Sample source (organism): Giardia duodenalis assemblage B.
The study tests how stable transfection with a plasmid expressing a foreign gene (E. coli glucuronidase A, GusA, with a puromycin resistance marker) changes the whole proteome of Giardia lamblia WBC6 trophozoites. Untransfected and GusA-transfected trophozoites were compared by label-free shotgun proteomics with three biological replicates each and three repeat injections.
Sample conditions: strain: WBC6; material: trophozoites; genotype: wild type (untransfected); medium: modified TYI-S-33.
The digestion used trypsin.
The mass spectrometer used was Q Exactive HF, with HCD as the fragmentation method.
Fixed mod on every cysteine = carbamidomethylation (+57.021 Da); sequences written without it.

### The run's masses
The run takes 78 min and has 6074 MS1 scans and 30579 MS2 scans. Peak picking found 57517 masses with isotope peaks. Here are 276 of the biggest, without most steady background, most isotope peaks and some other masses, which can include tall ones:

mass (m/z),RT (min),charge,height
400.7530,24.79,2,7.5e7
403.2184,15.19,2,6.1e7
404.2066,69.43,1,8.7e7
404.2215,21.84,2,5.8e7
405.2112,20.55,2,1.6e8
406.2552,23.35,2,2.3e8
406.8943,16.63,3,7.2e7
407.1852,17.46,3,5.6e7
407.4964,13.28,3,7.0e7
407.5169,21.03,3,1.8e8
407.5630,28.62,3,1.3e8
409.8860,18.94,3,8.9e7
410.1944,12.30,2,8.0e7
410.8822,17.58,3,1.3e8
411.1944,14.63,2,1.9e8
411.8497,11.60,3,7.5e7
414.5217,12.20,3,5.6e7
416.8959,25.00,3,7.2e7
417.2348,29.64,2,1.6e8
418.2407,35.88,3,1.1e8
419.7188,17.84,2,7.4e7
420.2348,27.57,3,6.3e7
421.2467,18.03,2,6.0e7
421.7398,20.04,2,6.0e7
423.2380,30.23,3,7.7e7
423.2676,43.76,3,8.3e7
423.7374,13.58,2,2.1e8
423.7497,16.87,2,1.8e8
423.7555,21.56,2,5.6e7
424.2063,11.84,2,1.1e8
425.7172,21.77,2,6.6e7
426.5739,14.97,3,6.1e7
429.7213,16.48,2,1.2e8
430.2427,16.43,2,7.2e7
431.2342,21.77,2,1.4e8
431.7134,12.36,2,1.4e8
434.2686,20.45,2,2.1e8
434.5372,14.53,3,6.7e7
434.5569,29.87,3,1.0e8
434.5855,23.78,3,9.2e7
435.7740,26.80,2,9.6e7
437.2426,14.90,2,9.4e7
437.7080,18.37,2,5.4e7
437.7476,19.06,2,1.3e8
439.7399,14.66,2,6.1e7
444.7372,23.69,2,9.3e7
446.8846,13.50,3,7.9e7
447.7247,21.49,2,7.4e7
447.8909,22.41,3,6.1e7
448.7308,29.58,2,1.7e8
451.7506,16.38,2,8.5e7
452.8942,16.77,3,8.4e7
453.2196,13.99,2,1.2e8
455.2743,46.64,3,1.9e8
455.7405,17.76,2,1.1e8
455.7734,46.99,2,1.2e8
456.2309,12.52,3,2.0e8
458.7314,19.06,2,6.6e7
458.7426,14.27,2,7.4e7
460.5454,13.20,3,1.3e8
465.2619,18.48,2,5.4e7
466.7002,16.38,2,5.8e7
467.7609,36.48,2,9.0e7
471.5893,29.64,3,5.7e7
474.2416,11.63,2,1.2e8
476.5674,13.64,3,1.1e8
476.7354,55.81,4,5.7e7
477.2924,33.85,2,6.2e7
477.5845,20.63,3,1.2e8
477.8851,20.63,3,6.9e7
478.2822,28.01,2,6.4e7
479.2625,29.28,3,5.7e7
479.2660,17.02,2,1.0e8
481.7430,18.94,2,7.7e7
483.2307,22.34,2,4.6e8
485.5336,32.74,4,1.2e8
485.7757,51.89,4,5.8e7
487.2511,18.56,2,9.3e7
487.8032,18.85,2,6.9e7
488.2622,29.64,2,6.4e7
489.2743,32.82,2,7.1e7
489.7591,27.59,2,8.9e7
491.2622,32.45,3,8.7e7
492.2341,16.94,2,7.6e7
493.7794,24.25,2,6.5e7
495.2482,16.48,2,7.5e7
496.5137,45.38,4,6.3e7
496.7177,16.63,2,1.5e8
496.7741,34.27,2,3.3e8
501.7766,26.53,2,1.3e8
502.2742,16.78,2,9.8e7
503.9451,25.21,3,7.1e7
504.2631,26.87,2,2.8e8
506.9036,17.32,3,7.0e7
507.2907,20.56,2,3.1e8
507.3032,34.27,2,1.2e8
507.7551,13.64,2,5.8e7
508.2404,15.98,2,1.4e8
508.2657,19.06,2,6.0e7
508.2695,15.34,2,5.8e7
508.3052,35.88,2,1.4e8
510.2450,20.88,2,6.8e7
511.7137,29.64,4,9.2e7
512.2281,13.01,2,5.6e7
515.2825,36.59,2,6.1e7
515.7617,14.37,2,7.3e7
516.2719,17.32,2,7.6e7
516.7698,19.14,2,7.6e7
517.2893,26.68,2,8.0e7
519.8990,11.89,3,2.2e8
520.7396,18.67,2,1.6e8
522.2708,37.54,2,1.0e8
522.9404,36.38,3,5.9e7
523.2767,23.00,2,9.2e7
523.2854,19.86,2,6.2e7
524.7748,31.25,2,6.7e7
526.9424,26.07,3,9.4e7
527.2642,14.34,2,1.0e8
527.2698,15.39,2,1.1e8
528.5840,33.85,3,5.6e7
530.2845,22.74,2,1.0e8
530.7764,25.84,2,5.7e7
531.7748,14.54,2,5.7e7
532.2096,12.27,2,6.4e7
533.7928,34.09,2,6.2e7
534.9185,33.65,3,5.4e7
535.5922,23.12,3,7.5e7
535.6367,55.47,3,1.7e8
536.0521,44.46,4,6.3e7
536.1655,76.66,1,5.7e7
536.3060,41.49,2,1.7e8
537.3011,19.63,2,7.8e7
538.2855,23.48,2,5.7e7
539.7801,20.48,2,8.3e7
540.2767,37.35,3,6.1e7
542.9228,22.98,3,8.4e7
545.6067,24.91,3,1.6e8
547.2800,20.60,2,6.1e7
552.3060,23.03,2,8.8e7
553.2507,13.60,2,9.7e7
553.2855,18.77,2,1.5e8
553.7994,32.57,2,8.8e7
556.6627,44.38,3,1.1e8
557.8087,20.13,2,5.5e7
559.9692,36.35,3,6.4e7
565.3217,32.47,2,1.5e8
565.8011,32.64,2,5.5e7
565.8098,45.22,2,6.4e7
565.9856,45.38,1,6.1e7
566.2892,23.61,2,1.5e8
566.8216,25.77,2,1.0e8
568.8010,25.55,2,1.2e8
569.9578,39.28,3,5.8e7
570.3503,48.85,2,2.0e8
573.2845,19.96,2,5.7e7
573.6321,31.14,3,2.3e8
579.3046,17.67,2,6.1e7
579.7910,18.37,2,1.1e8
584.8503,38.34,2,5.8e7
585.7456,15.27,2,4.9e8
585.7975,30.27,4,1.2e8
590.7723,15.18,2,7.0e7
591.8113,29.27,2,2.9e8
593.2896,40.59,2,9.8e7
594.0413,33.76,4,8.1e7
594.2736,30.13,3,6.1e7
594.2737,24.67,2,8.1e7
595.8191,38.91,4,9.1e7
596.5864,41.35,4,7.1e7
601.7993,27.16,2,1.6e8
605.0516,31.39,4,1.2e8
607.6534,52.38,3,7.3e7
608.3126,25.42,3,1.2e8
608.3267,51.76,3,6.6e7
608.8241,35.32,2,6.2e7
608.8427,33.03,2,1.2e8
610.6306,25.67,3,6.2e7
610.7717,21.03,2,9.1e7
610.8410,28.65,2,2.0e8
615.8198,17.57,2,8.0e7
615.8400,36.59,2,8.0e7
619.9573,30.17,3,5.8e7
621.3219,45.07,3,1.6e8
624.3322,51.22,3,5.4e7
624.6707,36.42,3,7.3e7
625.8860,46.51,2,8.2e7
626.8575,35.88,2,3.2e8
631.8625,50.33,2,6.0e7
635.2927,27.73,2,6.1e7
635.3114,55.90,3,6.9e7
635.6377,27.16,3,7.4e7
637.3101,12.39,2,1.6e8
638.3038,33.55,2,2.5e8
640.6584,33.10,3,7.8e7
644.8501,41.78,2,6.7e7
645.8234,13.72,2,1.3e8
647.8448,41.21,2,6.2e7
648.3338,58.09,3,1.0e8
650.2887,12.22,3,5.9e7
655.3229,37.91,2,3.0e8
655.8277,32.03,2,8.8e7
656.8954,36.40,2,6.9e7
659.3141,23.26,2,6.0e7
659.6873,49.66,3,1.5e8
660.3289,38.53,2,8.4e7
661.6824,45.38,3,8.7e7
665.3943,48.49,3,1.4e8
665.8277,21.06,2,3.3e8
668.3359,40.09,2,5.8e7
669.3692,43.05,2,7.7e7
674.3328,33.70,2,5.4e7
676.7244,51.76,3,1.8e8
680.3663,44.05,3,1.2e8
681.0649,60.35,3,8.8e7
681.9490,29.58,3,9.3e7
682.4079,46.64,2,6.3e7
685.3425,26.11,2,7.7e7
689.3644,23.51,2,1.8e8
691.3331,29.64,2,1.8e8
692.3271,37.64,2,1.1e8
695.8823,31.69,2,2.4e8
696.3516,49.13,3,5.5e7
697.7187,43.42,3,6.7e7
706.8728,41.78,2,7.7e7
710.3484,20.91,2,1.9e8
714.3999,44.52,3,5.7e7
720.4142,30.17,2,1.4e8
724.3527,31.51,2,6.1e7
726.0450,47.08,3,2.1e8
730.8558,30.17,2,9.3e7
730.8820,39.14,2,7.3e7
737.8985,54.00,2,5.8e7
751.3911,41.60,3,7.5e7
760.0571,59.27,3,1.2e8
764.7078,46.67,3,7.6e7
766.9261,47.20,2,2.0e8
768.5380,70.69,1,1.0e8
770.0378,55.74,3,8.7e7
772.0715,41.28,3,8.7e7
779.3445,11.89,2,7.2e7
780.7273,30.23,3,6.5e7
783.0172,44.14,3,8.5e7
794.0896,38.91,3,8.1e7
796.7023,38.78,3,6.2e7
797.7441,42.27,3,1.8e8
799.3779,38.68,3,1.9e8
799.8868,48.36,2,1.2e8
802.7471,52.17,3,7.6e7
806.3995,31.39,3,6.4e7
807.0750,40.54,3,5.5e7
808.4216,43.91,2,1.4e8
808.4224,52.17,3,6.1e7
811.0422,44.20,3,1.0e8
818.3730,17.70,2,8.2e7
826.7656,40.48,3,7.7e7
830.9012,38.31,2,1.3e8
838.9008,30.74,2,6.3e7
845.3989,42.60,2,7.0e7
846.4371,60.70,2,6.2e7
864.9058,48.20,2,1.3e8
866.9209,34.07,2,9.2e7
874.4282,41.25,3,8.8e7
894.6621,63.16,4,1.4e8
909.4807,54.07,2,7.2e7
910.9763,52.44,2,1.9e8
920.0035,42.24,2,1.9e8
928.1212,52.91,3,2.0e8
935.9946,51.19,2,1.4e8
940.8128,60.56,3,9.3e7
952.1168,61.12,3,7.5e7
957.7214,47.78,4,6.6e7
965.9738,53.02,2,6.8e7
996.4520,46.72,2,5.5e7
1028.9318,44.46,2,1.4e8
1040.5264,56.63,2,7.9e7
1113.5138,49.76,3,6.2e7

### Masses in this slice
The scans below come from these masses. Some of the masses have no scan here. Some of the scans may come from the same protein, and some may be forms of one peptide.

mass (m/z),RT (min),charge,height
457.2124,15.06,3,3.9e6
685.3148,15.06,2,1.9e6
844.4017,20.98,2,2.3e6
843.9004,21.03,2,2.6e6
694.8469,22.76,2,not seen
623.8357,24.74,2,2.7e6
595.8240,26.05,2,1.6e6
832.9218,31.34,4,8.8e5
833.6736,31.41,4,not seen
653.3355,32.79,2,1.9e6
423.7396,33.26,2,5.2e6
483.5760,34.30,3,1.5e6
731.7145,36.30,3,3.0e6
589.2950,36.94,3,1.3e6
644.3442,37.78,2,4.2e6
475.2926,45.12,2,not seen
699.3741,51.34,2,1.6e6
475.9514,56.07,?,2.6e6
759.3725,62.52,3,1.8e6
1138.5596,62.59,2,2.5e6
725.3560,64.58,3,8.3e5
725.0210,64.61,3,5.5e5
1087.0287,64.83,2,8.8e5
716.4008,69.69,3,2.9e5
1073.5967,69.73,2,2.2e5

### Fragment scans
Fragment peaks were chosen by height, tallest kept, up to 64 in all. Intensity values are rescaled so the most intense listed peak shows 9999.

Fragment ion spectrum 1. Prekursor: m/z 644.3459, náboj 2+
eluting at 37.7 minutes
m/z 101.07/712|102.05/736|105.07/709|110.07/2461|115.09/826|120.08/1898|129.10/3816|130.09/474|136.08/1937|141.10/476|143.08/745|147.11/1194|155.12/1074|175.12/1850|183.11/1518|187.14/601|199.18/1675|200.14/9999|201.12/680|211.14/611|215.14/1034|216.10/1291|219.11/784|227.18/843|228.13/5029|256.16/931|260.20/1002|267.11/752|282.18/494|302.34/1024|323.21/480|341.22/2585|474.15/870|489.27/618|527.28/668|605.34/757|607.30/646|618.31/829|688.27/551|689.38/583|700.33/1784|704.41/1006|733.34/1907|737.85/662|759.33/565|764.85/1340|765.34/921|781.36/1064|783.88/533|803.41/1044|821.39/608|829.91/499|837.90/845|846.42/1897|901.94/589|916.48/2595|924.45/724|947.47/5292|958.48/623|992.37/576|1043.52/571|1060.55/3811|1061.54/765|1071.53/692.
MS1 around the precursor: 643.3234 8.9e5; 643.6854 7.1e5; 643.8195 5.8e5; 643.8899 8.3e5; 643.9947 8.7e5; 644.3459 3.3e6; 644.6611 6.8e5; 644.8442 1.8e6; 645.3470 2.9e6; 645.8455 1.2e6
Putative peptide: NLLTLDENDIK
Conf.: 0.99
What each peak is:
| m/z | ion |
|---|---|
| 102.05 | immonium E |
| 129.10 | y1-H2O |
| 130.09 | y1-NH3 |
| 147.11 | y1 |
| 187.14 | internal-LT-CO |
| 199.18 | internal-LL-CO |
| 200.14 | a2 |
| 215.14 | internal-LT |
| 227.18 | internal-LL |
| 228.13 | b2 |
| 260.20 | y2 |
| 323.21 | b3-H2O |
| 341.22 | b3 |
| 474.15 | internal-DEND |
| 489.27 | y4 |
| 618.31 | y5 |
| 733.34 | y6 |
| 846.42 | y7 |
| 947.47 | y8 |
| 1043.52 | y9-NH3 |
| 1060.55 | y9 |

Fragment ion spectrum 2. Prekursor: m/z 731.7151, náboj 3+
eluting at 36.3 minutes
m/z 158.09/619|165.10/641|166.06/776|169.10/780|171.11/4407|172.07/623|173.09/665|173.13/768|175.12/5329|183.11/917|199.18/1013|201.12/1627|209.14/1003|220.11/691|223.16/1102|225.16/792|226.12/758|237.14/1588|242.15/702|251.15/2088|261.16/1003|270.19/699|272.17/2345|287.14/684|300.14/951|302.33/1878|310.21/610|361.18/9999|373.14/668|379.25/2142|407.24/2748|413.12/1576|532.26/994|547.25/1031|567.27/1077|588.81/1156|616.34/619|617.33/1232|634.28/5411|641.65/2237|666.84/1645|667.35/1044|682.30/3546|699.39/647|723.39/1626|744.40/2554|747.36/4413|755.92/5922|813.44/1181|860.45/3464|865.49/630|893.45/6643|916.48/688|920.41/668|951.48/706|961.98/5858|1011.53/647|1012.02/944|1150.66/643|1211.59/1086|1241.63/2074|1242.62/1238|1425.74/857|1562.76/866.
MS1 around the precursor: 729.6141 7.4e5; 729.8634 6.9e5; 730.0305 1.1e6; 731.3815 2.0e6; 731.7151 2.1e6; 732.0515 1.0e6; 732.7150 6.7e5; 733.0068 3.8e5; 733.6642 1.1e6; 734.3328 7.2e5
Putative peptide: GLVHCDLRPANVLISADGER at M+1
Conf.: 0.99
What each peak is:
| m/z | ion |
|---|---|
| 158.09 | y1-NH3 |
| 169.10 | internal-PA |
| 171.11 | b2 |
| 173.13 | internal-IS-CO |
| 175.12 | y1 |
| 183.11 | internal-IS-H2O |
| 201.12 | internal-IS |
| 209.14 | internal-VH-CO |
| 237.14 | internal-VH |
| 270.19 | b3 |
| 287.14 | y2-NH3 |
| 361.18 | y3 |
| 373.14 | internal-ADGE |
| 379.25 | a4 |
| 407.24 | b4 |
| 413.12 | internal-HCD |
| 547.25 | y5 |
| 567.27 | b5 |
| 634.28 | y6 |
| 641.65 | y17+++ |
| 666.84 | b12++ |
| 682.30 | b6 |
| 699.39 | y13++ |
| 723.39 | b13++ |
| 747.36 | y7 |
| 755.92 | y14++ |
| 813.44 | y15++ |
| 860.45 | y8 |
| 893.45 | y16++ |
| 916.48 | b17++ |
| 951.48 | b8 |
| 961.98 | y17++ |

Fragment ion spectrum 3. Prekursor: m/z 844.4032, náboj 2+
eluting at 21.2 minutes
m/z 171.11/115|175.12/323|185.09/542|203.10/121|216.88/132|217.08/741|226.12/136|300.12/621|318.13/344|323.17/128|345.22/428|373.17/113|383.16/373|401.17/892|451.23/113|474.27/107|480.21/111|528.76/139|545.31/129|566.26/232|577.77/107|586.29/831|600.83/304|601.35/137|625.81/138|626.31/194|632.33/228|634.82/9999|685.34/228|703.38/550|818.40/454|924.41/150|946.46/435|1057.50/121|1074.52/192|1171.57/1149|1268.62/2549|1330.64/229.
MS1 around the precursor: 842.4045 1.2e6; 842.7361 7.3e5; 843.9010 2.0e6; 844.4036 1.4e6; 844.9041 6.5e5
Putative peptide: no reliable match

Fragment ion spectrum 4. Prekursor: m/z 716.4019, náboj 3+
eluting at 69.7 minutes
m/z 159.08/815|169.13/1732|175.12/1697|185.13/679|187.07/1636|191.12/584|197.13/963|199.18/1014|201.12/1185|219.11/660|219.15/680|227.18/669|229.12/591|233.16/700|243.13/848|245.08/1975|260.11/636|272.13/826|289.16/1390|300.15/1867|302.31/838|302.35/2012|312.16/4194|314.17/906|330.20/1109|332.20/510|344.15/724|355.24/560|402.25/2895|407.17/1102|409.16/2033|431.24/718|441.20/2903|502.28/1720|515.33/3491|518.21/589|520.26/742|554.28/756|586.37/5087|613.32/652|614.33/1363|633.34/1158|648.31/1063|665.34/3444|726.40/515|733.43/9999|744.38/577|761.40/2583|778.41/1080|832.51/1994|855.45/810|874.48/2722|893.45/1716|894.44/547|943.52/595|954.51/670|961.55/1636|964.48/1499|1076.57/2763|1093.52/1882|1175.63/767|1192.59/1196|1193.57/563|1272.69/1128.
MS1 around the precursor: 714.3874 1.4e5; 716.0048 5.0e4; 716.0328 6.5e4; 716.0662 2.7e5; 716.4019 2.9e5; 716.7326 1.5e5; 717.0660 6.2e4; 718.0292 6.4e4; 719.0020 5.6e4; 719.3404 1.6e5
Putative peptide: ILQCVFLPVDEVFALINR at M+1
Conf.: 0.90
From: Uncharacterized protein (QR46_3649, A0A132NQN1)
What each peak is:
| m/z | ion |
|---|---|
| 169.13 | internal-PV-CO |
| 175.12 | y1 |
| 185.13 | internal-AL |
| 191.12 | internal-FA-CO |
| 197.13 | internal-PV |
| 199.18 | a2 |
| 201.12 | internal-EV-CO |
| 219.11 | internal-FA |
| 227.18 | b2 |
| 229.12 | internal-EV |
| 245.08 | internal-DE |
| 260.11 | internal-CV |
| 272.13 | y2-NH3 |
| 289.16 | y2 |
| 312.16 | internal-PVD |
| 332.20 | internal-FAL |
| 344.15 | internal-VDE |
| 355.24 | b3 |
| 402.25 | y3 |
| 407.17 | internal-CVF |
| 441.20 | internal-PVDE |
| 515.33 | y4 |
| 520.26 | internal-CVFL |
| 586.37 | y5 |
| 614.33 | b5 |
| 733.43 | y6 |
| 744.38 | b6-NH3 |
| 761.40 | b6 |
| 832.51 | y7 |
| 874.48 | b7 |
| 954.51 | b8-NH3 |
| 961.55 | y8 |
| 1076.57 | y9 |
| 1175.63 | y10 |
| 1272.69 | y11 |

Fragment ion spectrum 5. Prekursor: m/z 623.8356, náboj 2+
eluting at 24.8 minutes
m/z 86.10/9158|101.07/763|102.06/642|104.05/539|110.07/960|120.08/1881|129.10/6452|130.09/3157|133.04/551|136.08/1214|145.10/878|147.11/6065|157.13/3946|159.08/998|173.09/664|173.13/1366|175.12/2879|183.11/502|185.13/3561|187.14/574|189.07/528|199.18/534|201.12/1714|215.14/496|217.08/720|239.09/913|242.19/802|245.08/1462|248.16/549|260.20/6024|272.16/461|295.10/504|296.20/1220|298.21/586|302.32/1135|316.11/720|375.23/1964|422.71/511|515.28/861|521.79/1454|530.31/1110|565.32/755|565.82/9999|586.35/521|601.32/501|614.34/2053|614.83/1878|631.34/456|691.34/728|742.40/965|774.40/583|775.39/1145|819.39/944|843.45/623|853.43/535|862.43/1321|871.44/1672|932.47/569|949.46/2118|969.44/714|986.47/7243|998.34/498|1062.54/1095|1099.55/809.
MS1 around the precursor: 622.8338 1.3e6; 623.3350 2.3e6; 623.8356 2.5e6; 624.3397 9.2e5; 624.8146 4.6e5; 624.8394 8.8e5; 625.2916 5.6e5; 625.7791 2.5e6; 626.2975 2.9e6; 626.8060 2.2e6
Putative peptide: AILSSGSGENALK
Conf.: 0.98
What each peak is:
| m/z | ion |
|---|---|
| 86.10 | immonium L/I |
| 102.06 | immonium E |
| 129.10 | y1-H2O |
| 130.09 | y1-NH3 |
| 147.11 | y1 |
| 157.13 | a2 |
| 185.13 | b2 |
| 242.19 | y2-H2O |
| 260.20 | y2 |
| 298.21 | b3 |
| 422.71 | y9-H2O++ |
| 614.83 | parent-H2O++ |
| 631.34 | y6 |
| 775.39 | y8 |
| 862.43 | y9 |
| 949.46 | y10 |
| 1062.54 | y11 |
Probable second peptide in the scan: RLMNVQEDLK (2+, m/z 623.33): b4 515.28, b6 742.40, b8 986.47, b9 1099.55

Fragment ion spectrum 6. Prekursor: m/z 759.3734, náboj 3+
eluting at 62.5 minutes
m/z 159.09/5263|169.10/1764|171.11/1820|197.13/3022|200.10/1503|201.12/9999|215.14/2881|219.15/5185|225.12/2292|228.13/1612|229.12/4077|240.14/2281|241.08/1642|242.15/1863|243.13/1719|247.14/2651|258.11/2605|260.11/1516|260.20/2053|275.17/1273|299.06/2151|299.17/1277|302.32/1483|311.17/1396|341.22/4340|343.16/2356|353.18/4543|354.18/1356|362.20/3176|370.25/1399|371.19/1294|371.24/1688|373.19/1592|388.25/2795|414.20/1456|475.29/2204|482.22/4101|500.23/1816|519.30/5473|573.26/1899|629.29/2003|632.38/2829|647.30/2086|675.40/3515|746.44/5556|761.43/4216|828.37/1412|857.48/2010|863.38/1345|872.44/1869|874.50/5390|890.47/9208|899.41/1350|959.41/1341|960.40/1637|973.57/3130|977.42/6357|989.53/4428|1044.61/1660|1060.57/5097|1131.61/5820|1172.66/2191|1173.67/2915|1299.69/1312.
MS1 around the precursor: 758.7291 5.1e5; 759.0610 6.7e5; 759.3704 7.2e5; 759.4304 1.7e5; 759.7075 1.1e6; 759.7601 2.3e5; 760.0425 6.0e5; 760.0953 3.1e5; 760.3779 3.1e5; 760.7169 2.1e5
Putative peptide: ELQEFSENPAAAVEEIMQLK
Conf.: 0.99
What each peak is:
| m/z | ion |
|---|---|
| 169.10 | internal-PA |
| 171.11 | internal-AV |
| 201.12 | internal-VE-CO |
| 215.14 | a2 |
| 225.12 | b2-H2O |
| 229.12 | internal-VE |
| 240.14 | internal-PAA |
| 242.15 | internal-LQ |
| 243.13 | b2 |
| 258.11 | internal-QE |
| 260.11 | internal-MQ |
| 260.20 | y2 |
| 311.17 | internal-PAAA |
| 353.18 | b3-H2O |
| 354.18 | internal-NPAA |
| 370.25 | y3-H2O |
| 371.19 | b3 |
| 373.19 | internal-IMQ |
| 388.25 | y3 |
| 482.22 | b4-H2O |
| 500.23 | b4 |
| 519.30 | y4 |
| 629.29 | b5-H2O |
| 632.38 | y5 |
| 647.30 | b5 |
| 761.43 | y6 |
| 863.38 | b7 |
| 872.44 | y7-H2O |
| 890.47 | y7 |
| 959.41 | b8-H2O |
| 960.40 | b8-NH3 |
| 977.42 | b8 |
| 989.53 | y8 |
| 1060.57 | y9 |
| 1131.61 | y10 |
| 1299.69 | y12 |

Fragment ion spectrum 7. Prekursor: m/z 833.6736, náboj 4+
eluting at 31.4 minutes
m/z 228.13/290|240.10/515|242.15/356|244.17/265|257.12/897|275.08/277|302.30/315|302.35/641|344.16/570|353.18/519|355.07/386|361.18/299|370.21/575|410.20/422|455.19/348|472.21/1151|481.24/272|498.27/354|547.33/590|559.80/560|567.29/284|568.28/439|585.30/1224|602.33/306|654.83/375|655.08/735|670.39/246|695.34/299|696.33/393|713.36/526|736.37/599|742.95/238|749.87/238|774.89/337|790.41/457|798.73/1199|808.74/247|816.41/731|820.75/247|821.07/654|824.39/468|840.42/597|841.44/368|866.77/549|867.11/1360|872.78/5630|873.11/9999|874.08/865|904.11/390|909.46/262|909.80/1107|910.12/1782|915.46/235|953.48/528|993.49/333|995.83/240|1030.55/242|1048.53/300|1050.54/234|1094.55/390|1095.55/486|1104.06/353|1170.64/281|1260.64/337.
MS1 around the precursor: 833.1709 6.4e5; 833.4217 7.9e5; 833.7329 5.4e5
Putative peptide: SQQQLQPPSQPTPAQPPREDYERPTLPSR at M+3
Conf.: 0.85
What each peak is:
| m/z | ion |
|---|---|
| 228.13 | y4-NH3++ |
| 344.16 | b3 |
| 370.21 | internal-QQL |
| 410.20 | internal-QPPS |
| 455.19 | b4-NH3 |
| 472.21 | b4 |
| 498.27 | internal-QQQL |
| 559.80 | y9++ |
| 567.29 | b5-H2O |
| 568.28 | b5-NH3 |
| 585.30 | b5 |
| 670.39 | y6 |
| 695.34 | b6-H2O |
| 696.33 | b6-NH3 |
| 713.36 | b6 |
| 736.37 | y19+++ |
| 840.42 | y22+++ |
| 872.78 | y23+++ |
| 873.11 | y23+++ isotope |
| 915.46 | y24+++ |
| 995.83 | y26+++ |
| 1048.53 | b19++ |
| 1095.55 | y19-NH3++ |
| 1104.06 | y19++ |

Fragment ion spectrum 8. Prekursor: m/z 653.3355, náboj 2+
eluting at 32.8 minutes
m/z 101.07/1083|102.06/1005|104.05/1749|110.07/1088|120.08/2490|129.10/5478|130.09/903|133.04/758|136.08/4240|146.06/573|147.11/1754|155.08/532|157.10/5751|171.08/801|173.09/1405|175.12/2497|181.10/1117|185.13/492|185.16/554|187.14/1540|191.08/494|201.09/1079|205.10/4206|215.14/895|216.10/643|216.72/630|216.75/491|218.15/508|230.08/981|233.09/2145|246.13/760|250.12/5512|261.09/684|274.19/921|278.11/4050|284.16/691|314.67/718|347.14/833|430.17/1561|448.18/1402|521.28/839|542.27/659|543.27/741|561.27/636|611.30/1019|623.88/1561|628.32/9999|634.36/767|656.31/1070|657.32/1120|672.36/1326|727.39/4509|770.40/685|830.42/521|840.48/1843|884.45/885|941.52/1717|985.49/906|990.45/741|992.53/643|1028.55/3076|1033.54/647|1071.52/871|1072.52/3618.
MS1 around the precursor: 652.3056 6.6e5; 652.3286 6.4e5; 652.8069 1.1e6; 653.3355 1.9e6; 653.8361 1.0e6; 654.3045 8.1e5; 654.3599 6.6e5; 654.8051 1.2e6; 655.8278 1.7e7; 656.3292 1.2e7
Putative peptide: NYSTIVPPCVR
Conf.: 0.99
What each peak is:
| m/z | ion |
|---|---|
| 133.04 | immonium C(cam) |
| 136.08 | immonium Y |
| 175.12 | y1 |
| 187.14 | internal-TI-CO |
| 215.14 | internal-TI |
| 250.12 | a2 |
| 261.09 | b2-NH3 |
| 274.19 | y2 |
| 278.11 | b2 |
| 314.67 | y5++ |
| 347.14 | b3-H2O |
| 448.18 | b4-H2O |
| 561.27 | b5-H2O |
| 611.30 | y5-NH3 |
| 628.32 | y5 |
| 727.39 | y6 |
| 840.48 | y7 |
| 941.52 | y8 |
| 1028.55 | y9 |

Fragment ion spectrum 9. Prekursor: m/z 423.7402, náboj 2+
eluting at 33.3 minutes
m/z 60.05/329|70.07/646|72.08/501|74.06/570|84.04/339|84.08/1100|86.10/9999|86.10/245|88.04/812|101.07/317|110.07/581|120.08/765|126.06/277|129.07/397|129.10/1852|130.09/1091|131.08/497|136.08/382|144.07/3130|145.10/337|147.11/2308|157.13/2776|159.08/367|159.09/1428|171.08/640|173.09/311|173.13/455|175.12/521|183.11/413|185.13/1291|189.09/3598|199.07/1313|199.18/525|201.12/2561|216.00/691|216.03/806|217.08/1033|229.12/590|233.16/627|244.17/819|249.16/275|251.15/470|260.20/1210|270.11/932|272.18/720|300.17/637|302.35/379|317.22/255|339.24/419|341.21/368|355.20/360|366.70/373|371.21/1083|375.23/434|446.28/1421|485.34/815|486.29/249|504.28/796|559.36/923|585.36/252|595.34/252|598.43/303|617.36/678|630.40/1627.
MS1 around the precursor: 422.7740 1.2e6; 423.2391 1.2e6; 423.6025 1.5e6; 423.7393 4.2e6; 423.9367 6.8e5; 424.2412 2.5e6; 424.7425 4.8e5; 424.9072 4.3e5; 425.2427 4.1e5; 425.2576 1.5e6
Putative peptide: DTAIWLK
Conf.: 0.99
What each peak is:
| m/z | ion |
|---|---|
| 74.06 | immonium T |
| 84.08 | immonium K-NH3 |
| 86.10 | immonium L/I |
| 88.04 | a1 |
| 129.10 | y1-H2O |
| 130.09 | y1-NH3 |
| 145.10 | internal-TA-CO |
| 147.11 | y1 |
| 157.13 | internal-AI-CO |
| 159.09 | immonium W |
| 173.09 | internal-TA |
| 185.13 | internal-AI |
| 189.09 | a2 |
| 199.07 | b2-H2O |
| 217.08 | b2 |
| 260.20 | y2 |
| 270.11 | b3-H2O |
| 272.18 | internal-IW-CO |
| 300.17 | internal-IW |
| 371.21 | internal-AIW |
| 446.28 | y3 |
| 559.36 | y4 |
| 630.40 | y5 |

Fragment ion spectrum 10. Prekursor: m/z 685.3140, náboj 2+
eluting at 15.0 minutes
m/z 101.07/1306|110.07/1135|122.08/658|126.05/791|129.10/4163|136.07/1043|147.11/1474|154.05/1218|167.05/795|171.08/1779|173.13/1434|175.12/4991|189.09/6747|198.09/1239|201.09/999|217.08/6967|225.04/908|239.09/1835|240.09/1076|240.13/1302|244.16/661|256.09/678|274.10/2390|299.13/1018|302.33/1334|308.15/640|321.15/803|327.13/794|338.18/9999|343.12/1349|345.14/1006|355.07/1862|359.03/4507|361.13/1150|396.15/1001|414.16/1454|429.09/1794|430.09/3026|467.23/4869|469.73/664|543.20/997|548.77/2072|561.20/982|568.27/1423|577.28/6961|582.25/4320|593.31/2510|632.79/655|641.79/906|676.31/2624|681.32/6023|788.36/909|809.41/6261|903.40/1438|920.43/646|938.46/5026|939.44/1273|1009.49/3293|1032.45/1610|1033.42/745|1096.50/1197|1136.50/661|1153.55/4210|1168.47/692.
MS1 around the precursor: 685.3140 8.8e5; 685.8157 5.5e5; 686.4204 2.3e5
Putative peptide: SEGSAEKVDEYR
Conf.: 0.99
What each peak is:
| m/z | ion |
|---|---|
| 136.07 | immonium Y |
| 175.12 | y1 |
| 189.09 | a2 |
| 201.09 | internal-AE |
| 217.08 | b2 |
| 256.09 | b3-H2O |
| 274.10 | b3 |
| 321.15 | y2-NH3 |
| 338.18 | y2 |
| 343.12 | b4-H2O |
| 361.13 | b4 |
| 414.16 | b5-H2O |
| 467.23 | y3 |
| 469.73 | y7++ |
| 543.20 | b6-H2O |
| 548.77 | y9++ |
| 568.27 | y10-H2O++ |
| 577.28 | y10++ |
| 582.25 | y4 |
| 632.79 | y11-H2O++ |
| 676.31 | parent-H2O++ |
| 681.32 | y5 |
| 809.41 | y6 |
| 903.40 | b9 |
| 938.46 | y7 |
| 1009.49 | y8 |
| 1032.45 | b10 |
| 1153.55 | y10 |

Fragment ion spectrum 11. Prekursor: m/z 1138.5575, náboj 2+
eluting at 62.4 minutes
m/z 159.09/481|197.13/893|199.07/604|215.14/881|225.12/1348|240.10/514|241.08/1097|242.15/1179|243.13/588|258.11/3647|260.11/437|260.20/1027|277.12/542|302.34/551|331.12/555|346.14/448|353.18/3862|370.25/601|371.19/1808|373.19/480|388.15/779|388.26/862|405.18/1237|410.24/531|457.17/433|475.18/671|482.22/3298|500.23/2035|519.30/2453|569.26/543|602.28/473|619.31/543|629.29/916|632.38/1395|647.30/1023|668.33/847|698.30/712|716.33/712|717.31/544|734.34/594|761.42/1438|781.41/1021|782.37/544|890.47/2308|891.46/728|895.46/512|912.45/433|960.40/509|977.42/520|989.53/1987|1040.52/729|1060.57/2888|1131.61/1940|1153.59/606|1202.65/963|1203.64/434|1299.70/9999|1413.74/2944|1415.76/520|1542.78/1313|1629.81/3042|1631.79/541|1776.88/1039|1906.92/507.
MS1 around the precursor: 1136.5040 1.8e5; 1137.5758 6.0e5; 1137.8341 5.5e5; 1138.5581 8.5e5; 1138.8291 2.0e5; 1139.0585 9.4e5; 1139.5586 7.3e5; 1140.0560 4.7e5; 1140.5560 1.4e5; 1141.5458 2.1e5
Same neutral mass as scan 6, at another charge and at about the same time. Recurring here: scan 6's y4, y5, y6, y7, y8, y9, y10 and y12.
Putative peptide: ELQEFSENPAAAVEEIMQLK
Conf.: 0.99
What each peak is:
| m/z | ion |
|---|---|
| 215.14 | a2 |
| 225.12 | b2-H2O |
| 240.10 | internal-QE-H2O |
| 242.15 | internal-LQ |
| 243.13 | b2 |
| 258.11 | internal-QE |
| 260.11 | internal-MQ |
| 260.20 | y2 |
| 277.12 | internal-EF |
| 331.12 | internal-SEN |
| 353.18 | b3-H2O |
| 370.25 | y3-H2O |
| 371.19 | b3 |
| 373.19 | internal-IMQ |
| 388.26 | y3 |
| 405.18 | internal-QEF |
| 410.24 | internal-PAAAV |
| 482.22 | b4-H2O |
| 500.23 | b4 |
| 519.30 | y4 |
| 619.31 | a5 |
| 629.29 | b5-H2O |
| 632.38 | y5 |
| 647.30 | b5 |
| 716.33 | b6-H2O |
| 717.31 | b6-NH3 |
| 734.34 | b6 |
| 761.42 | y6 |
| 890.47 | y7 |
| 960.40 | b8-NH3 |
| 977.42 | b8 |
| 989.53 | y8 |
| 1060.57 | y9 |
| 1131.61 | y10 |
| 1202.65 | y11 |
| 1299.70 | y12 |
| 1413.74 | y13 |
| 1542.78 | y14 |
| 1629.81 | y15 |
| 1776.88 | y16 |

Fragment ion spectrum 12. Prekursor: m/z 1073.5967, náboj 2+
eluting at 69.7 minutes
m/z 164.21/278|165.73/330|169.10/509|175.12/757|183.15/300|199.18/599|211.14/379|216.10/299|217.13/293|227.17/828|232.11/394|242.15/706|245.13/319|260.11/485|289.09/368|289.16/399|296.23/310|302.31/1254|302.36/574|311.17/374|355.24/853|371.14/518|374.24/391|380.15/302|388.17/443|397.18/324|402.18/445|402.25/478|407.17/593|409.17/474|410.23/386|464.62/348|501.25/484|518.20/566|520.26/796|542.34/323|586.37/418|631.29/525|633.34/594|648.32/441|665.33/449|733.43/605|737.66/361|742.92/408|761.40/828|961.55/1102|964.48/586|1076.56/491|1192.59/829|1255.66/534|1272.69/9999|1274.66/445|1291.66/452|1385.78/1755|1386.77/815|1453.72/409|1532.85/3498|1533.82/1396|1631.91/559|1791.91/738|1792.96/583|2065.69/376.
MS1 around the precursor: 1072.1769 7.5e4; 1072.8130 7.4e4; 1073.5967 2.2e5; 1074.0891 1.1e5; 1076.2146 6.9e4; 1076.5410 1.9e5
Putative peptide: ILQCVFLPVDEVFALINR
Conf.: 0.90
From: Uncharacterized protein (QR46_3649, A0A132NQN1)
What each peak is:
| m/z | ion |
|---|---|
| 175.12 | y1 |
| 183.15 | internal-LP-CO |
| 199.18 | a2 |
| 211.14 | internal-LP |
| 227.17 | b2 |
| 232.11 | internal-CV-CO |
| 242.15 | internal-LQ |
| 260.11 | internal-CV |
| 289.16 | y2 |
| 355.24 | b3 |
| 388.17 | internal-QCV |
| 402.25 | y3 |
| 407.17 | internal-CVF |
| 520.26 | internal-CVFL |
| 586.37 | y5 |
| 733.43 | y6 |
| 761.40 | b6 |
| 961.55 | y8 |
| 1076.56 | y9 |
| 1255.66 | y11-NH3 |
| 1272.69 | y11 |
| 1385.78 | y12 |
| 1532.85 | y13 |
| 1631.91 | y14 |

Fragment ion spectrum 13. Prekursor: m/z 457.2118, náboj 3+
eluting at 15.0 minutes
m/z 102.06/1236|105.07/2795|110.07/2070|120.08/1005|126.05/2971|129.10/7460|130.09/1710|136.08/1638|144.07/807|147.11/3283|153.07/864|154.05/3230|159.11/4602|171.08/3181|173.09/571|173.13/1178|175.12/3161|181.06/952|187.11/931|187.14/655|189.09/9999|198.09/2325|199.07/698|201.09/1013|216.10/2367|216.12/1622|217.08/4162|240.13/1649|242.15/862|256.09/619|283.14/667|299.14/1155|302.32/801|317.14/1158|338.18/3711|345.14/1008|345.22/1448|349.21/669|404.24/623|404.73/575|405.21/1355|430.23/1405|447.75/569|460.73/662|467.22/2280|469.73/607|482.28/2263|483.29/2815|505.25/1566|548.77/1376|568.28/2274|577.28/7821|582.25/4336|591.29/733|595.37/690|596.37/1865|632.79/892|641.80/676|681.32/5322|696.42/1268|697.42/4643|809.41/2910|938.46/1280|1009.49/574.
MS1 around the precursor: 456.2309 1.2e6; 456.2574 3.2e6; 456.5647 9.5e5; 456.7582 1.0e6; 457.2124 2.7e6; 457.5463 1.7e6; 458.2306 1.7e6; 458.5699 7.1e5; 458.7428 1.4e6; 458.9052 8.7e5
The same neutral mass as scan 10, at another charge and at about the same time. Recurring here: that scan's y4, y5, y6, y7, y7++, y8, y9++ and y10++.
Putative peptide: SEGSAEKVDEYR
Conf.: 0.99
What each peak is:
| m/z | ion |
|---|---|
| 102.06 | immonium E |
| 136.08 | immonium Y |
| 173.09 | internal-AE-CO |
| 175.12 | y1 |
| 189.09 | a2 |
| 199.07 | b2-H2O |
| 201.09 | internal-AE |
| 217.08 | b2 |
| 256.09 | b3-H2O |
| 338.18 | y2 |
| 345.14 | internal-EGSA |
| 405.21 | y6++ |
| 460.73 | y7-H2O++ |
| 467.22 | y3 |
| 469.73 | y7++ |
| 505.25 | y8++ |
| 548.77 | y9++ |
| 568.28 | y10-H2O++ |
| 577.28 | y10++ |
| 582.25 | y4 |
| 632.79 | y11-H2O++ |
| 641.80 | y11++ |
| 681.32 | y5 |
| 809.41 | y6 |
| 938.46 | y7 |
| 1009.49 | y8 |
Probable second peptide in the scan: SQTIHGLR (2+, m/z 456.26): b2 216.10, b3 317.14, y3 345.22, y4 482.28, y5 595.37

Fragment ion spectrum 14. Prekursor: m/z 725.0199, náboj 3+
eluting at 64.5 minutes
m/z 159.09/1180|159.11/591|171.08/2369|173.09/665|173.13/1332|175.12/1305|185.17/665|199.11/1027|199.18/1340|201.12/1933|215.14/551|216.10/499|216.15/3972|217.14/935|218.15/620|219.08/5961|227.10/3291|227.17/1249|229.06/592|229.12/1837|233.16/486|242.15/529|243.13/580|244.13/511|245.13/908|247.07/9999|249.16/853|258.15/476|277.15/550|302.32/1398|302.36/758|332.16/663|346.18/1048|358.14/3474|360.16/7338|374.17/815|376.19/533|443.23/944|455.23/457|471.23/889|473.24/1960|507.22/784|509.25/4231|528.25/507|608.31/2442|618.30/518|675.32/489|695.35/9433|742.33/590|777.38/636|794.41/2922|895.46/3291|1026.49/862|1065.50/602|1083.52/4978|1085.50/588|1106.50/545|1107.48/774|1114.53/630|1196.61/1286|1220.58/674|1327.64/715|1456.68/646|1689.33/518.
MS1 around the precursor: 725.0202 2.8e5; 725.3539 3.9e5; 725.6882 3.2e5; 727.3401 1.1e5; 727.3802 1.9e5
Putative peptide: DMIIFPEMIGMTVSVYNGR
Conf.: 0.99
What each peak is:
| m/z | ion |
|---|---|
| 173.13 | internal-TV-CO |
| 175.12 | y1 |
| 199.11 | internal-PE-CO |
| 199.18 | internal-II-CO |
| 201.12 | internal-TV |
| 217.14 | internal-MI-CO |
| 219.08 | a2 |
| 227.10 | internal-PE |
| 227.17 | internal-II |
| 229.06 | b2-H2O |
| 245.13 | internal-MI |
| 247.07 | b2 |
| 332.16 | a3 |
| 346.18 | y3 |
| 358.14 | internal-PEM |
| 360.16 | b3 |
| 455.23 | b4-H2O |
| 471.23 | internal-PEMI |
| 473.24 | b4 |
| 509.25 | y4 |
| 528.25 | internal-PEMIG |
| 608.31 | y5 |
| 695.35 | y6 |
| 777.38 | y14++ |
| 794.41 | y7 |
| 895.46 | y8 |
| 1026.49 | y9 |
| 1065.50 | y10-H2O |
| 1083.52 | y10 |
| 1196.61 | y11 |
| 1327.64 | y12 |
| 1456.68 | y13 |

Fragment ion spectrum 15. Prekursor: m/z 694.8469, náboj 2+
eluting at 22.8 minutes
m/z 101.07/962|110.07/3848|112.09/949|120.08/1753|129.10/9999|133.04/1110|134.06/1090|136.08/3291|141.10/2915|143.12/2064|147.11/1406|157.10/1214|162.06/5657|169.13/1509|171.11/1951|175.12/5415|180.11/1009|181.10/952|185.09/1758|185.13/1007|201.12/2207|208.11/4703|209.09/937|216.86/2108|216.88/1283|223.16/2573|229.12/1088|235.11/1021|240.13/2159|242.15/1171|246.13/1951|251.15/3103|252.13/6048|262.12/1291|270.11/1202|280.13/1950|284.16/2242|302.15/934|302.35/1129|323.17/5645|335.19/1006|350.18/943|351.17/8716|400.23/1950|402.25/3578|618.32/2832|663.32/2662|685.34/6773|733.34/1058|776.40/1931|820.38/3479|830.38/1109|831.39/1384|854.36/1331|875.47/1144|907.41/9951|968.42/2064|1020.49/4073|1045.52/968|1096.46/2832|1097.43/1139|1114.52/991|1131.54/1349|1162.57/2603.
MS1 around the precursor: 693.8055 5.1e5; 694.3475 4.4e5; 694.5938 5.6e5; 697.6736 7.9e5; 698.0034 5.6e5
Putative peptide: QPAALSSDTDLNR at M+1
Conf.: 0.99
What each peak is:
| m/z | ion |
|---|---|
| 101.07 | a1 |
| 112.09 | immonium R-NH3 |
| 175.12 | y1 |
| 208.11 | b2-H2O |
| 209.09 | b2-NH3 |
| 240.13 | internal-PAA |
| 280.13 | b3-NH3 |
| 350.18 | b4-H2O |
| 351.17 | b4-NH3 |
| 402.25 | y3 |
| 618.32 | y5 |
| 685.34 | parent-H2O++ |
| 733.34 | y6 |
| 820.38 | y7 |
| 907.41 | y8 |
| 1020.49 | y9 |
| 1162.57 | y11 |

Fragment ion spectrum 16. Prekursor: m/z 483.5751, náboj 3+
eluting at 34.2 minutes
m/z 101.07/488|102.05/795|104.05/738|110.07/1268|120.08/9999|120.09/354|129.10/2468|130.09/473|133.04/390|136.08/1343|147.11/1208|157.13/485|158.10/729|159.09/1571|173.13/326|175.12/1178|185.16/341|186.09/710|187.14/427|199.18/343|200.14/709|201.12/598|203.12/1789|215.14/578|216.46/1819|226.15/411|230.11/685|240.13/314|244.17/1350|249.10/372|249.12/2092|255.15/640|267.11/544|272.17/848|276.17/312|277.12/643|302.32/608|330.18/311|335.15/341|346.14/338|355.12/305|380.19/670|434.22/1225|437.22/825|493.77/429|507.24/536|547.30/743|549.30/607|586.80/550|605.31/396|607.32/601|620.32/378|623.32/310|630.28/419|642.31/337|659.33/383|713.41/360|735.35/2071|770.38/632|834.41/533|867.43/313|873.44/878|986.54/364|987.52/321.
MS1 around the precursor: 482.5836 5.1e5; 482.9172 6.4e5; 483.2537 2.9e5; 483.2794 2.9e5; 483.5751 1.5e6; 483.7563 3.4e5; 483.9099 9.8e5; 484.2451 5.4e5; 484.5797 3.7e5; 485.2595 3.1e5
Putative peptide: FEWLCGHFKPK
Conf.: 0.99
What each peak is:
| m/z | ion |
|---|---|
| 102.05 | immonium E |
| 110.07 | immonium H |
| 120.08 | immonium F |
| 129.10 | y1-H2O |
| 130.09 | y1-NH3 |
| 133.04 | immonium C(cam) |
| 147.11 | y1 |
| 159.09 | immonium W |
| 226.15 | y2-H2O |
| 244.17 | y2 |
| 249.12 | a2 |
| 277.12 | b2 |
| 355.12 | internal-CGH |
| 437.22 | y7++ |
| 493.77 | y8++ |
| 586.80 | y9++ |
| 642.31 | y10-H2O++ |
| 713.41 | y6 |
| 873.44 | y7 |
Probable second peptide in the scan: EHIVSGFQIVCR (3+, m/z 482.25): y1 175.12, b2 267.11, y2 335.15, b3 380.19, y3 434.22, y4 547.30, b6 623.32, b7 770.38

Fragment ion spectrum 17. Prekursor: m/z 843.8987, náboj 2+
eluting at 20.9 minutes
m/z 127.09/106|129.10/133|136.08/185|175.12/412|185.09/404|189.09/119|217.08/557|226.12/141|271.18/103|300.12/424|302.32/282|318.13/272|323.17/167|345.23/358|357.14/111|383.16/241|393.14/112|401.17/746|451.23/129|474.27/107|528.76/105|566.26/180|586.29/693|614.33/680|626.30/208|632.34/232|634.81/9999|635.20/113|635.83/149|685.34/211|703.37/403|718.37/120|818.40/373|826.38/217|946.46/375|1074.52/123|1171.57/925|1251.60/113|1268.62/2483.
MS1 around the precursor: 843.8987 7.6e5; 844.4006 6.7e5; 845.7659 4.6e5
Putative peptide: STTETGRYMGEWLR
Conf.: 0.55
From: Uncharacterized protein (QR46_3476, A0A132NQZ5), if the peptide is right
What each peak is:
| m/z | ion |
|---|---|
| 136.08 | immonium Y |
| 175.12 | y1 |
| 189.09 | b2 |
| 271.18 | y2-NH3 |
| 401.17 | b4-H2O |
| 586.29 | y4-NH3 |
| 626.30 | y10-NH3++ |
| 634.81 | y10++ |
| 1251.60 | y10-NH3 |
| 1268.62 | y10 |

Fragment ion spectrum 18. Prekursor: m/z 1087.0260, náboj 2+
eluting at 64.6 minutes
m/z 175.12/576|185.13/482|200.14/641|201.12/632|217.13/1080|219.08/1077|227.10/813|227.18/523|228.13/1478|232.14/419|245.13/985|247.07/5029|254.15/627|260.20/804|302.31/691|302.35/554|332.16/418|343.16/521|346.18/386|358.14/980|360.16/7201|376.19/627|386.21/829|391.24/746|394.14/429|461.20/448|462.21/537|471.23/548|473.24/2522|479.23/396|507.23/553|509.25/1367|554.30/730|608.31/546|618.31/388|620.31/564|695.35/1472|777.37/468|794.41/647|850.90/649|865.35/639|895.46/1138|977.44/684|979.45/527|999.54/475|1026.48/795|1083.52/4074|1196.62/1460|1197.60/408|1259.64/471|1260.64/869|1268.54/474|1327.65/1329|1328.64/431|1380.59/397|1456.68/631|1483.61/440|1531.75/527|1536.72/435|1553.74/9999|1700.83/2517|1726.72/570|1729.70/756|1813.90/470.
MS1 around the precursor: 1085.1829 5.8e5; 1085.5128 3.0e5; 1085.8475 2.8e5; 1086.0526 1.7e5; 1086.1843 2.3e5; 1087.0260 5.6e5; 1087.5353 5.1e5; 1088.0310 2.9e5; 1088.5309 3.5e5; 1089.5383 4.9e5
The same neutral mass as scan 14, at another charge and at about the same time. The peaks in common include scan 14's y7, y8, y9, y10, y11, y12, y13 and y14++.
Putative peptide: DMIIFPEMIGMTVSVYNGR
Conf.: 0.99
What each peak is:
| m/z | ion |
|---|---|
| 175.12 | y1 |
| 201.12 | internal-TV |
| 217.13 | internal-FP-CO |
| 219.08 | a2 |
| 227.10 | internal-PE |
| 227.18 | internal-II |
| 232.14 | y2 |
| 245.13 | internal-FP |
| 247.07 | b2 |
| 332.16 | a3 |
| 346.18 | y3 |
| 358.14 | internal-PEM |
| 360.16 | b3 |
| 471.23 | internal-PEMI |
| 473.24 | b4 |
| 509.25 | y4 |
| 608.31 | y5 |
| 620.31 | b5 |
| 695.35 | y6 |
| 777.37 | y14++ |
| 794.41 | y7 |
| 850.90 | y15++ |
| 895.46 | y8 |
| 977.44 | b8 |
| 1026.48 | y9 |
| 1083.52 | y10 |
| 1196.62 | y11 |
| 1327.65 | y12 |
| 1456.68 | y13 |
| 1536.72 | y14-NH3 |
| 1553.74 | y14 |
| 1700.83 | y15 |
| 1813.90 | y16 |

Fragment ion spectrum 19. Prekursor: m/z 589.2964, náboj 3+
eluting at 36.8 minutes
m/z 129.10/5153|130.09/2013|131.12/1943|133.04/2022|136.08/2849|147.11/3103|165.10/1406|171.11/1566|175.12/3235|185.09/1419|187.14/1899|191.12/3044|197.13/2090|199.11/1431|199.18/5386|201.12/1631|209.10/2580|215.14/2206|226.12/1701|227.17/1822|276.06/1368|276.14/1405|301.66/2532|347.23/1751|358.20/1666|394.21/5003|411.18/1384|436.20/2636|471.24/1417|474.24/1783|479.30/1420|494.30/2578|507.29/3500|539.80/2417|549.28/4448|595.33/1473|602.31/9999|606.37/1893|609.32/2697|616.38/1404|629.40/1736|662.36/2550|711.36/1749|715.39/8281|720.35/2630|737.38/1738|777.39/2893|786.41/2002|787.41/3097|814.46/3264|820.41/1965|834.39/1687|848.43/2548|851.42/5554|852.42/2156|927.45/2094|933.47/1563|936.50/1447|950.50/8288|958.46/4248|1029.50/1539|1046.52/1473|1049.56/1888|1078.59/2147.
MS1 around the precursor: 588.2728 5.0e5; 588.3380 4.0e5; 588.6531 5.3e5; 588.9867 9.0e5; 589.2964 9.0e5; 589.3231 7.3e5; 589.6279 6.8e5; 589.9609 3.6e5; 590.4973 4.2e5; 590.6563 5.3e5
Putative peptide: KWNYQPTADILCTR
Conf.: 0.99
What each peak is:
| m/z | ion |
|---|---|
| 133.04 | immonium C(cam) |
| 136.08 | immonium Y |
| 175.12 | y1 |
| 436.20 | y3 |
| 549.28 | y4 |
| 662.36 | y5 |
| 720.35 | b5 |
| 777.39 | y6 |
| 848.43 | y7 |
| 1029.50 | y9-NH3 |
| 1046.52 | y9 |

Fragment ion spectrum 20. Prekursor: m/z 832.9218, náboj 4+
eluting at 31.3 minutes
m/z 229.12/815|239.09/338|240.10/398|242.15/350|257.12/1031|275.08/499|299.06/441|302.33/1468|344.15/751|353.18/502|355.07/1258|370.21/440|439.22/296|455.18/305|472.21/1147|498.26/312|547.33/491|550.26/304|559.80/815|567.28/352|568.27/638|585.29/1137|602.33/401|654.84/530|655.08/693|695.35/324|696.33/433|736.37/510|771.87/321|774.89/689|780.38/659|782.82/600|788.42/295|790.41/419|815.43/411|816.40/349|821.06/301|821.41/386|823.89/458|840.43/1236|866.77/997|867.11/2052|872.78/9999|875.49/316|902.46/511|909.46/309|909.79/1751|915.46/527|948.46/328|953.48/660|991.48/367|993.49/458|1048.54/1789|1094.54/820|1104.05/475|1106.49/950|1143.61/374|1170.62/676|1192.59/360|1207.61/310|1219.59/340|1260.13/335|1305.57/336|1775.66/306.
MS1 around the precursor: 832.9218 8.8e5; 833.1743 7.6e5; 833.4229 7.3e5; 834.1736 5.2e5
Putative peptide: SQQQLQPPSQPTPAQPPREDYERPTLPSR
Conf.: 0.90
What each peak is:
| m/z | ion |
|---|---|
| 242.15 | internal-QL |
| 257.12 | internal-QQ |
| 344.15 | b3 |
| 370.21 | internal-QQL |
| 455.18 | b4-NH3 |
| 472.21 | b4 |
| 559.80 | y9++ |
| 567.28 | b5-H2O |
| 568.27 | b5-NH3 |
| 585.29 | b5 |
| 695.35 | b6-H2O |
| 696.33 | b6-NH3 |
| 736.37 | y19+++ |
| 840.43 | y22+++ |
| 872.78 | y23+++ |
| 915.46 | y24+++ |
| 1048.54 | b19++ |
| 1104.05 | y19++ |
| 1219.59 | b11 |
| 1260.13 | y22++ |

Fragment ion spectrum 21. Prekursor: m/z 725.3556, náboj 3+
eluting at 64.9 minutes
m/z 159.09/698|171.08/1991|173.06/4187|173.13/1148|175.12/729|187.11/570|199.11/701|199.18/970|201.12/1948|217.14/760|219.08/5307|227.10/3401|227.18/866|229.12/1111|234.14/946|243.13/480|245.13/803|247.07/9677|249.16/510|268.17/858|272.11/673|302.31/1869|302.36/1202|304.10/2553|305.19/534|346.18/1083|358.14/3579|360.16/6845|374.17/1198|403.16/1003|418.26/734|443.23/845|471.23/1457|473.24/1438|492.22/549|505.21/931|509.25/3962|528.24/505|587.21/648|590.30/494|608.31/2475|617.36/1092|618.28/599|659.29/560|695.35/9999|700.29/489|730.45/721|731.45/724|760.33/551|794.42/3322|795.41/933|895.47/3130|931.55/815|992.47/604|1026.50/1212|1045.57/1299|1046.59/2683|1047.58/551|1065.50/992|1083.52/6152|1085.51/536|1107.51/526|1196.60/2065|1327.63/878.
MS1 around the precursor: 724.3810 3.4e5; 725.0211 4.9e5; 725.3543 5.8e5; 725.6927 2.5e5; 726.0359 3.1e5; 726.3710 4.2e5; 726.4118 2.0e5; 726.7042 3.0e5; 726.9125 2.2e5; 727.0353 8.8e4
Putative peptide: DMIIFPEMIGMTVSVYNGR at M+1
Conf.: 0.99
What each peak is:
| m/z | ion |
|---|---|
| 173.13 | internal-TV-CO |
| 175.12 | y1 |
| 187.11 | internal-VS |
| 199.11 | internal-PE-CO |
| 199.18 | internal-II-CO |
| 201.12 | internal-TV |
| 217.14 | internal-MI-CO |
| 219.08 | a2 |
| 227.10 | internal-PE |
| 227.18 | internal-II |
| 245.13 | internal-MI |
| 247.07 | b2 |
| 346.18 | y3 |
| 358.14 | internal-PEM |
| 360.16 | b3 |
| 374.17 | internal-FPE |
| 471.23 | internal-PEMI |
| 473.24 | b4 |
| 492.22 | y4-NH3 |
| 505.21 | internal-FPEM |
| 509.25 | y4 |
| 590.30 | y11-NH3++ |
| 608.31 | y5 |
| 659.29 | internal-PEMIGM |
| 695.35 | y6 |
| 794.42 | y7 |
| 895.47 | y8 |
| 1026.50 | y9 |
| 1065.50 | y10-H2O |
| 1083.52 | y10 |
| 1196.60 | y11 |

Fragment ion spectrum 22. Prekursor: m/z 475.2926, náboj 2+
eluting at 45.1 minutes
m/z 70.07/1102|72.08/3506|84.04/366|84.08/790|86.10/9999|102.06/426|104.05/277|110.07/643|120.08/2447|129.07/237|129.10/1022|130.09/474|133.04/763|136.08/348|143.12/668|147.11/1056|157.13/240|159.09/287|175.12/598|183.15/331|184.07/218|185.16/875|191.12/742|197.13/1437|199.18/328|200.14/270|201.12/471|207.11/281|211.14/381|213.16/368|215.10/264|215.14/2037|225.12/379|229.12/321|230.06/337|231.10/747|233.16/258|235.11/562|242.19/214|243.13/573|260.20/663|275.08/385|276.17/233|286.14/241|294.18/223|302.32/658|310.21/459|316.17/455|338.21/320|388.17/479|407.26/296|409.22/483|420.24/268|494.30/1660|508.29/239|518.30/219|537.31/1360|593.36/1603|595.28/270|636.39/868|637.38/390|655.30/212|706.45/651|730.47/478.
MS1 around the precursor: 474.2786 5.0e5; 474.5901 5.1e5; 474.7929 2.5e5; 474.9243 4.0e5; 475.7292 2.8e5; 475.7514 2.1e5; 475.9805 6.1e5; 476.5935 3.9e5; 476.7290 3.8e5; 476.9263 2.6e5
Putative peptide: ELIVSFLK at M+1
Conf.: 0.90
What each peak is:
| m/z | ion |
|---|---|
| 72.08 | immonium V |
| 84.04 | immonium E-H2O |
| 84.08 | immonium K-NH3 |
| 86.10 | immonium L/I |
| 102.06 | a1 |
| 120.08 | immonium F |
| 129.10 | y1-H2O |
| 130.09 | y1-NH3 |
| 147.11 | y1 |
| 185.16 | internal-IV-CO |
| 207.11 | internal-SF-CO |
| 213.16 | internal-IV |
| 215.14 | a2 |
| 225.12 | b2-H2O |
| 235.11 | internal-SF |
| 242.19 | y2-H2O |
| 243.13 | b2 |
| 260.20 | y2 |
| 338.21 | b3-H2O |
| 407.26 | y3 |
| 494.30 | y4 |
| 593.36 | y5 |
| 706.45 | y6 |

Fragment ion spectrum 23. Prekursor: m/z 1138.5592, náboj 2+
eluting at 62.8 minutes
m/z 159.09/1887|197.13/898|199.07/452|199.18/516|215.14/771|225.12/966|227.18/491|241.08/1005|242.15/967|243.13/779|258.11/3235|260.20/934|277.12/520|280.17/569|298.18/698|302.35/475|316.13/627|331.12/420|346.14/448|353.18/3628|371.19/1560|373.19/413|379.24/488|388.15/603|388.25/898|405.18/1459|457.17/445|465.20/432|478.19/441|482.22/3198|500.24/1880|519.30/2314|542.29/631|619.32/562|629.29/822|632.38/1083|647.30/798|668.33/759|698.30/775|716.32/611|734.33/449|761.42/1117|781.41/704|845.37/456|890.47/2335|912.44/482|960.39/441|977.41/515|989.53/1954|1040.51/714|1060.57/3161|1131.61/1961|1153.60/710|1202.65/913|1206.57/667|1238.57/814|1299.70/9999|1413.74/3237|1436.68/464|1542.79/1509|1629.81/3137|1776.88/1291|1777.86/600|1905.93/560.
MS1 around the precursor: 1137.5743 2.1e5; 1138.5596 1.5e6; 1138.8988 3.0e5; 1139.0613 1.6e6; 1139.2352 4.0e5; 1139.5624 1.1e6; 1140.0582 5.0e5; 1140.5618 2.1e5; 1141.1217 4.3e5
Same precursor as scan 11 and at about the same time. The peaks in common include scan 11's y9, y10, y11, y12, y13, y14, y15 and y16.
Putative peptide: ELQEFSENPAAAVEEIMQLK
Conf.: 0.99
What each peak is:
| m/z | ion |
|---|---|
| 215.14 | a2 |
| 225.12 | b2-H2O |
| 242.15 | internal-LQ |
| 243.13 | b2 |
| 258.11 | internal-QE |
| 260.20 | y2 |
| 277.12 | internal-EF |
| 331.12 | internal-SEN |
| 353.18 | b3-H2O |
| 371.19 | b3 |
| 373.19 | internal-IMQ |
| 388.25 | y3 |
| 405.18 | internal-QEF |
| 478.19 | internal-FSEN |
| 482.22 | b4-H2O |
| 500.24 | b4 |
| 519.30 | y4 |
| 629.29 | b5-H2O |
| 632.38 | y5 |
| 647.30 | b5 |
| 716.32 | b6-H2O |
| 734.33 | b6 |
| 761.42 | y6 |
| 845.37 | b7-H2O |
| 890.47 | y7 |
| 960.39 | b8-NH3 |
| 977.41 | b8 |
| 989.53 | y8 |
| 1060.57 | y9 |
| 1131.61 | y10 |
| 1202.65 | y11 |
| 1299.70 | y12 |
| 1413.74 | y13 |
| 1542.79 | y14 |
| 1629.81 | y15 |
| 1776.88 | y16 |
| 1905.93 | y17 |

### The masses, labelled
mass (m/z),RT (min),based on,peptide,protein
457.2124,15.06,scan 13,SEGSAEKVDEYR,-
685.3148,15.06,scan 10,SEGSAEKVDEYR,-
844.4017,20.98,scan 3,unknown,-
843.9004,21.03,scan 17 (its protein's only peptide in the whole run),STTETGRYMGEWLR (uncertain),"Uncharacterized protein (A0A132NQZ5), if the peptide is right (rests on one peptide)"
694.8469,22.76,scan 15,QPAALSSDTDLNR at M+1,-
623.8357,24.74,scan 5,AILSSGSGENALK,-
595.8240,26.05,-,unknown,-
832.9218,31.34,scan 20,SQQQLQPPSQPTPAQPPREDYERPTLPSR,-
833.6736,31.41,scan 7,SQQQLQPPSQPTPAQPPREDYERPTLPSR at M+3,-
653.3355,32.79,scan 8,NYSTIVPPCVR,-
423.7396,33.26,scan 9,DTAIWLK,-
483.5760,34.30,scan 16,FEWLCGHFKPK,-
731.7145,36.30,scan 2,GLVHCDLRPANVLISADGER at M+1,-
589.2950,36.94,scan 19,KWNYQPTADILCTR,-
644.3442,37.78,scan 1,NLLTLDENDIK,-
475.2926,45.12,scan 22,ELIVSFLK at M+1,-
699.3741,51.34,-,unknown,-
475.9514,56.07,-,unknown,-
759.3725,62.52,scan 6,ELQEFSENPAAAVEEIMQLK,-
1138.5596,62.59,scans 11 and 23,ELQEFSENPAAAVEEIMQLK,-
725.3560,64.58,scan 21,DMIIFPEMIGMTVSVYNGR at M+1,-
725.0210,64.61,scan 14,DMIIFPEMIGMTVSVYNGR,-
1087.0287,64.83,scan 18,DMIIFPEMIGMTVSVYNGR,-
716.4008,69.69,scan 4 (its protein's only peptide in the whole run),ILQCVFLPVDEVFALINR at M+1,Uncharacterized protein (A0A132NQN1) (rests on one peptide)
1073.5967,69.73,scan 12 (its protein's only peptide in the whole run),ILQCVFLPVDEVFALINR,Uncharacterized protein (A0A132NQN1) (rests on one peptide)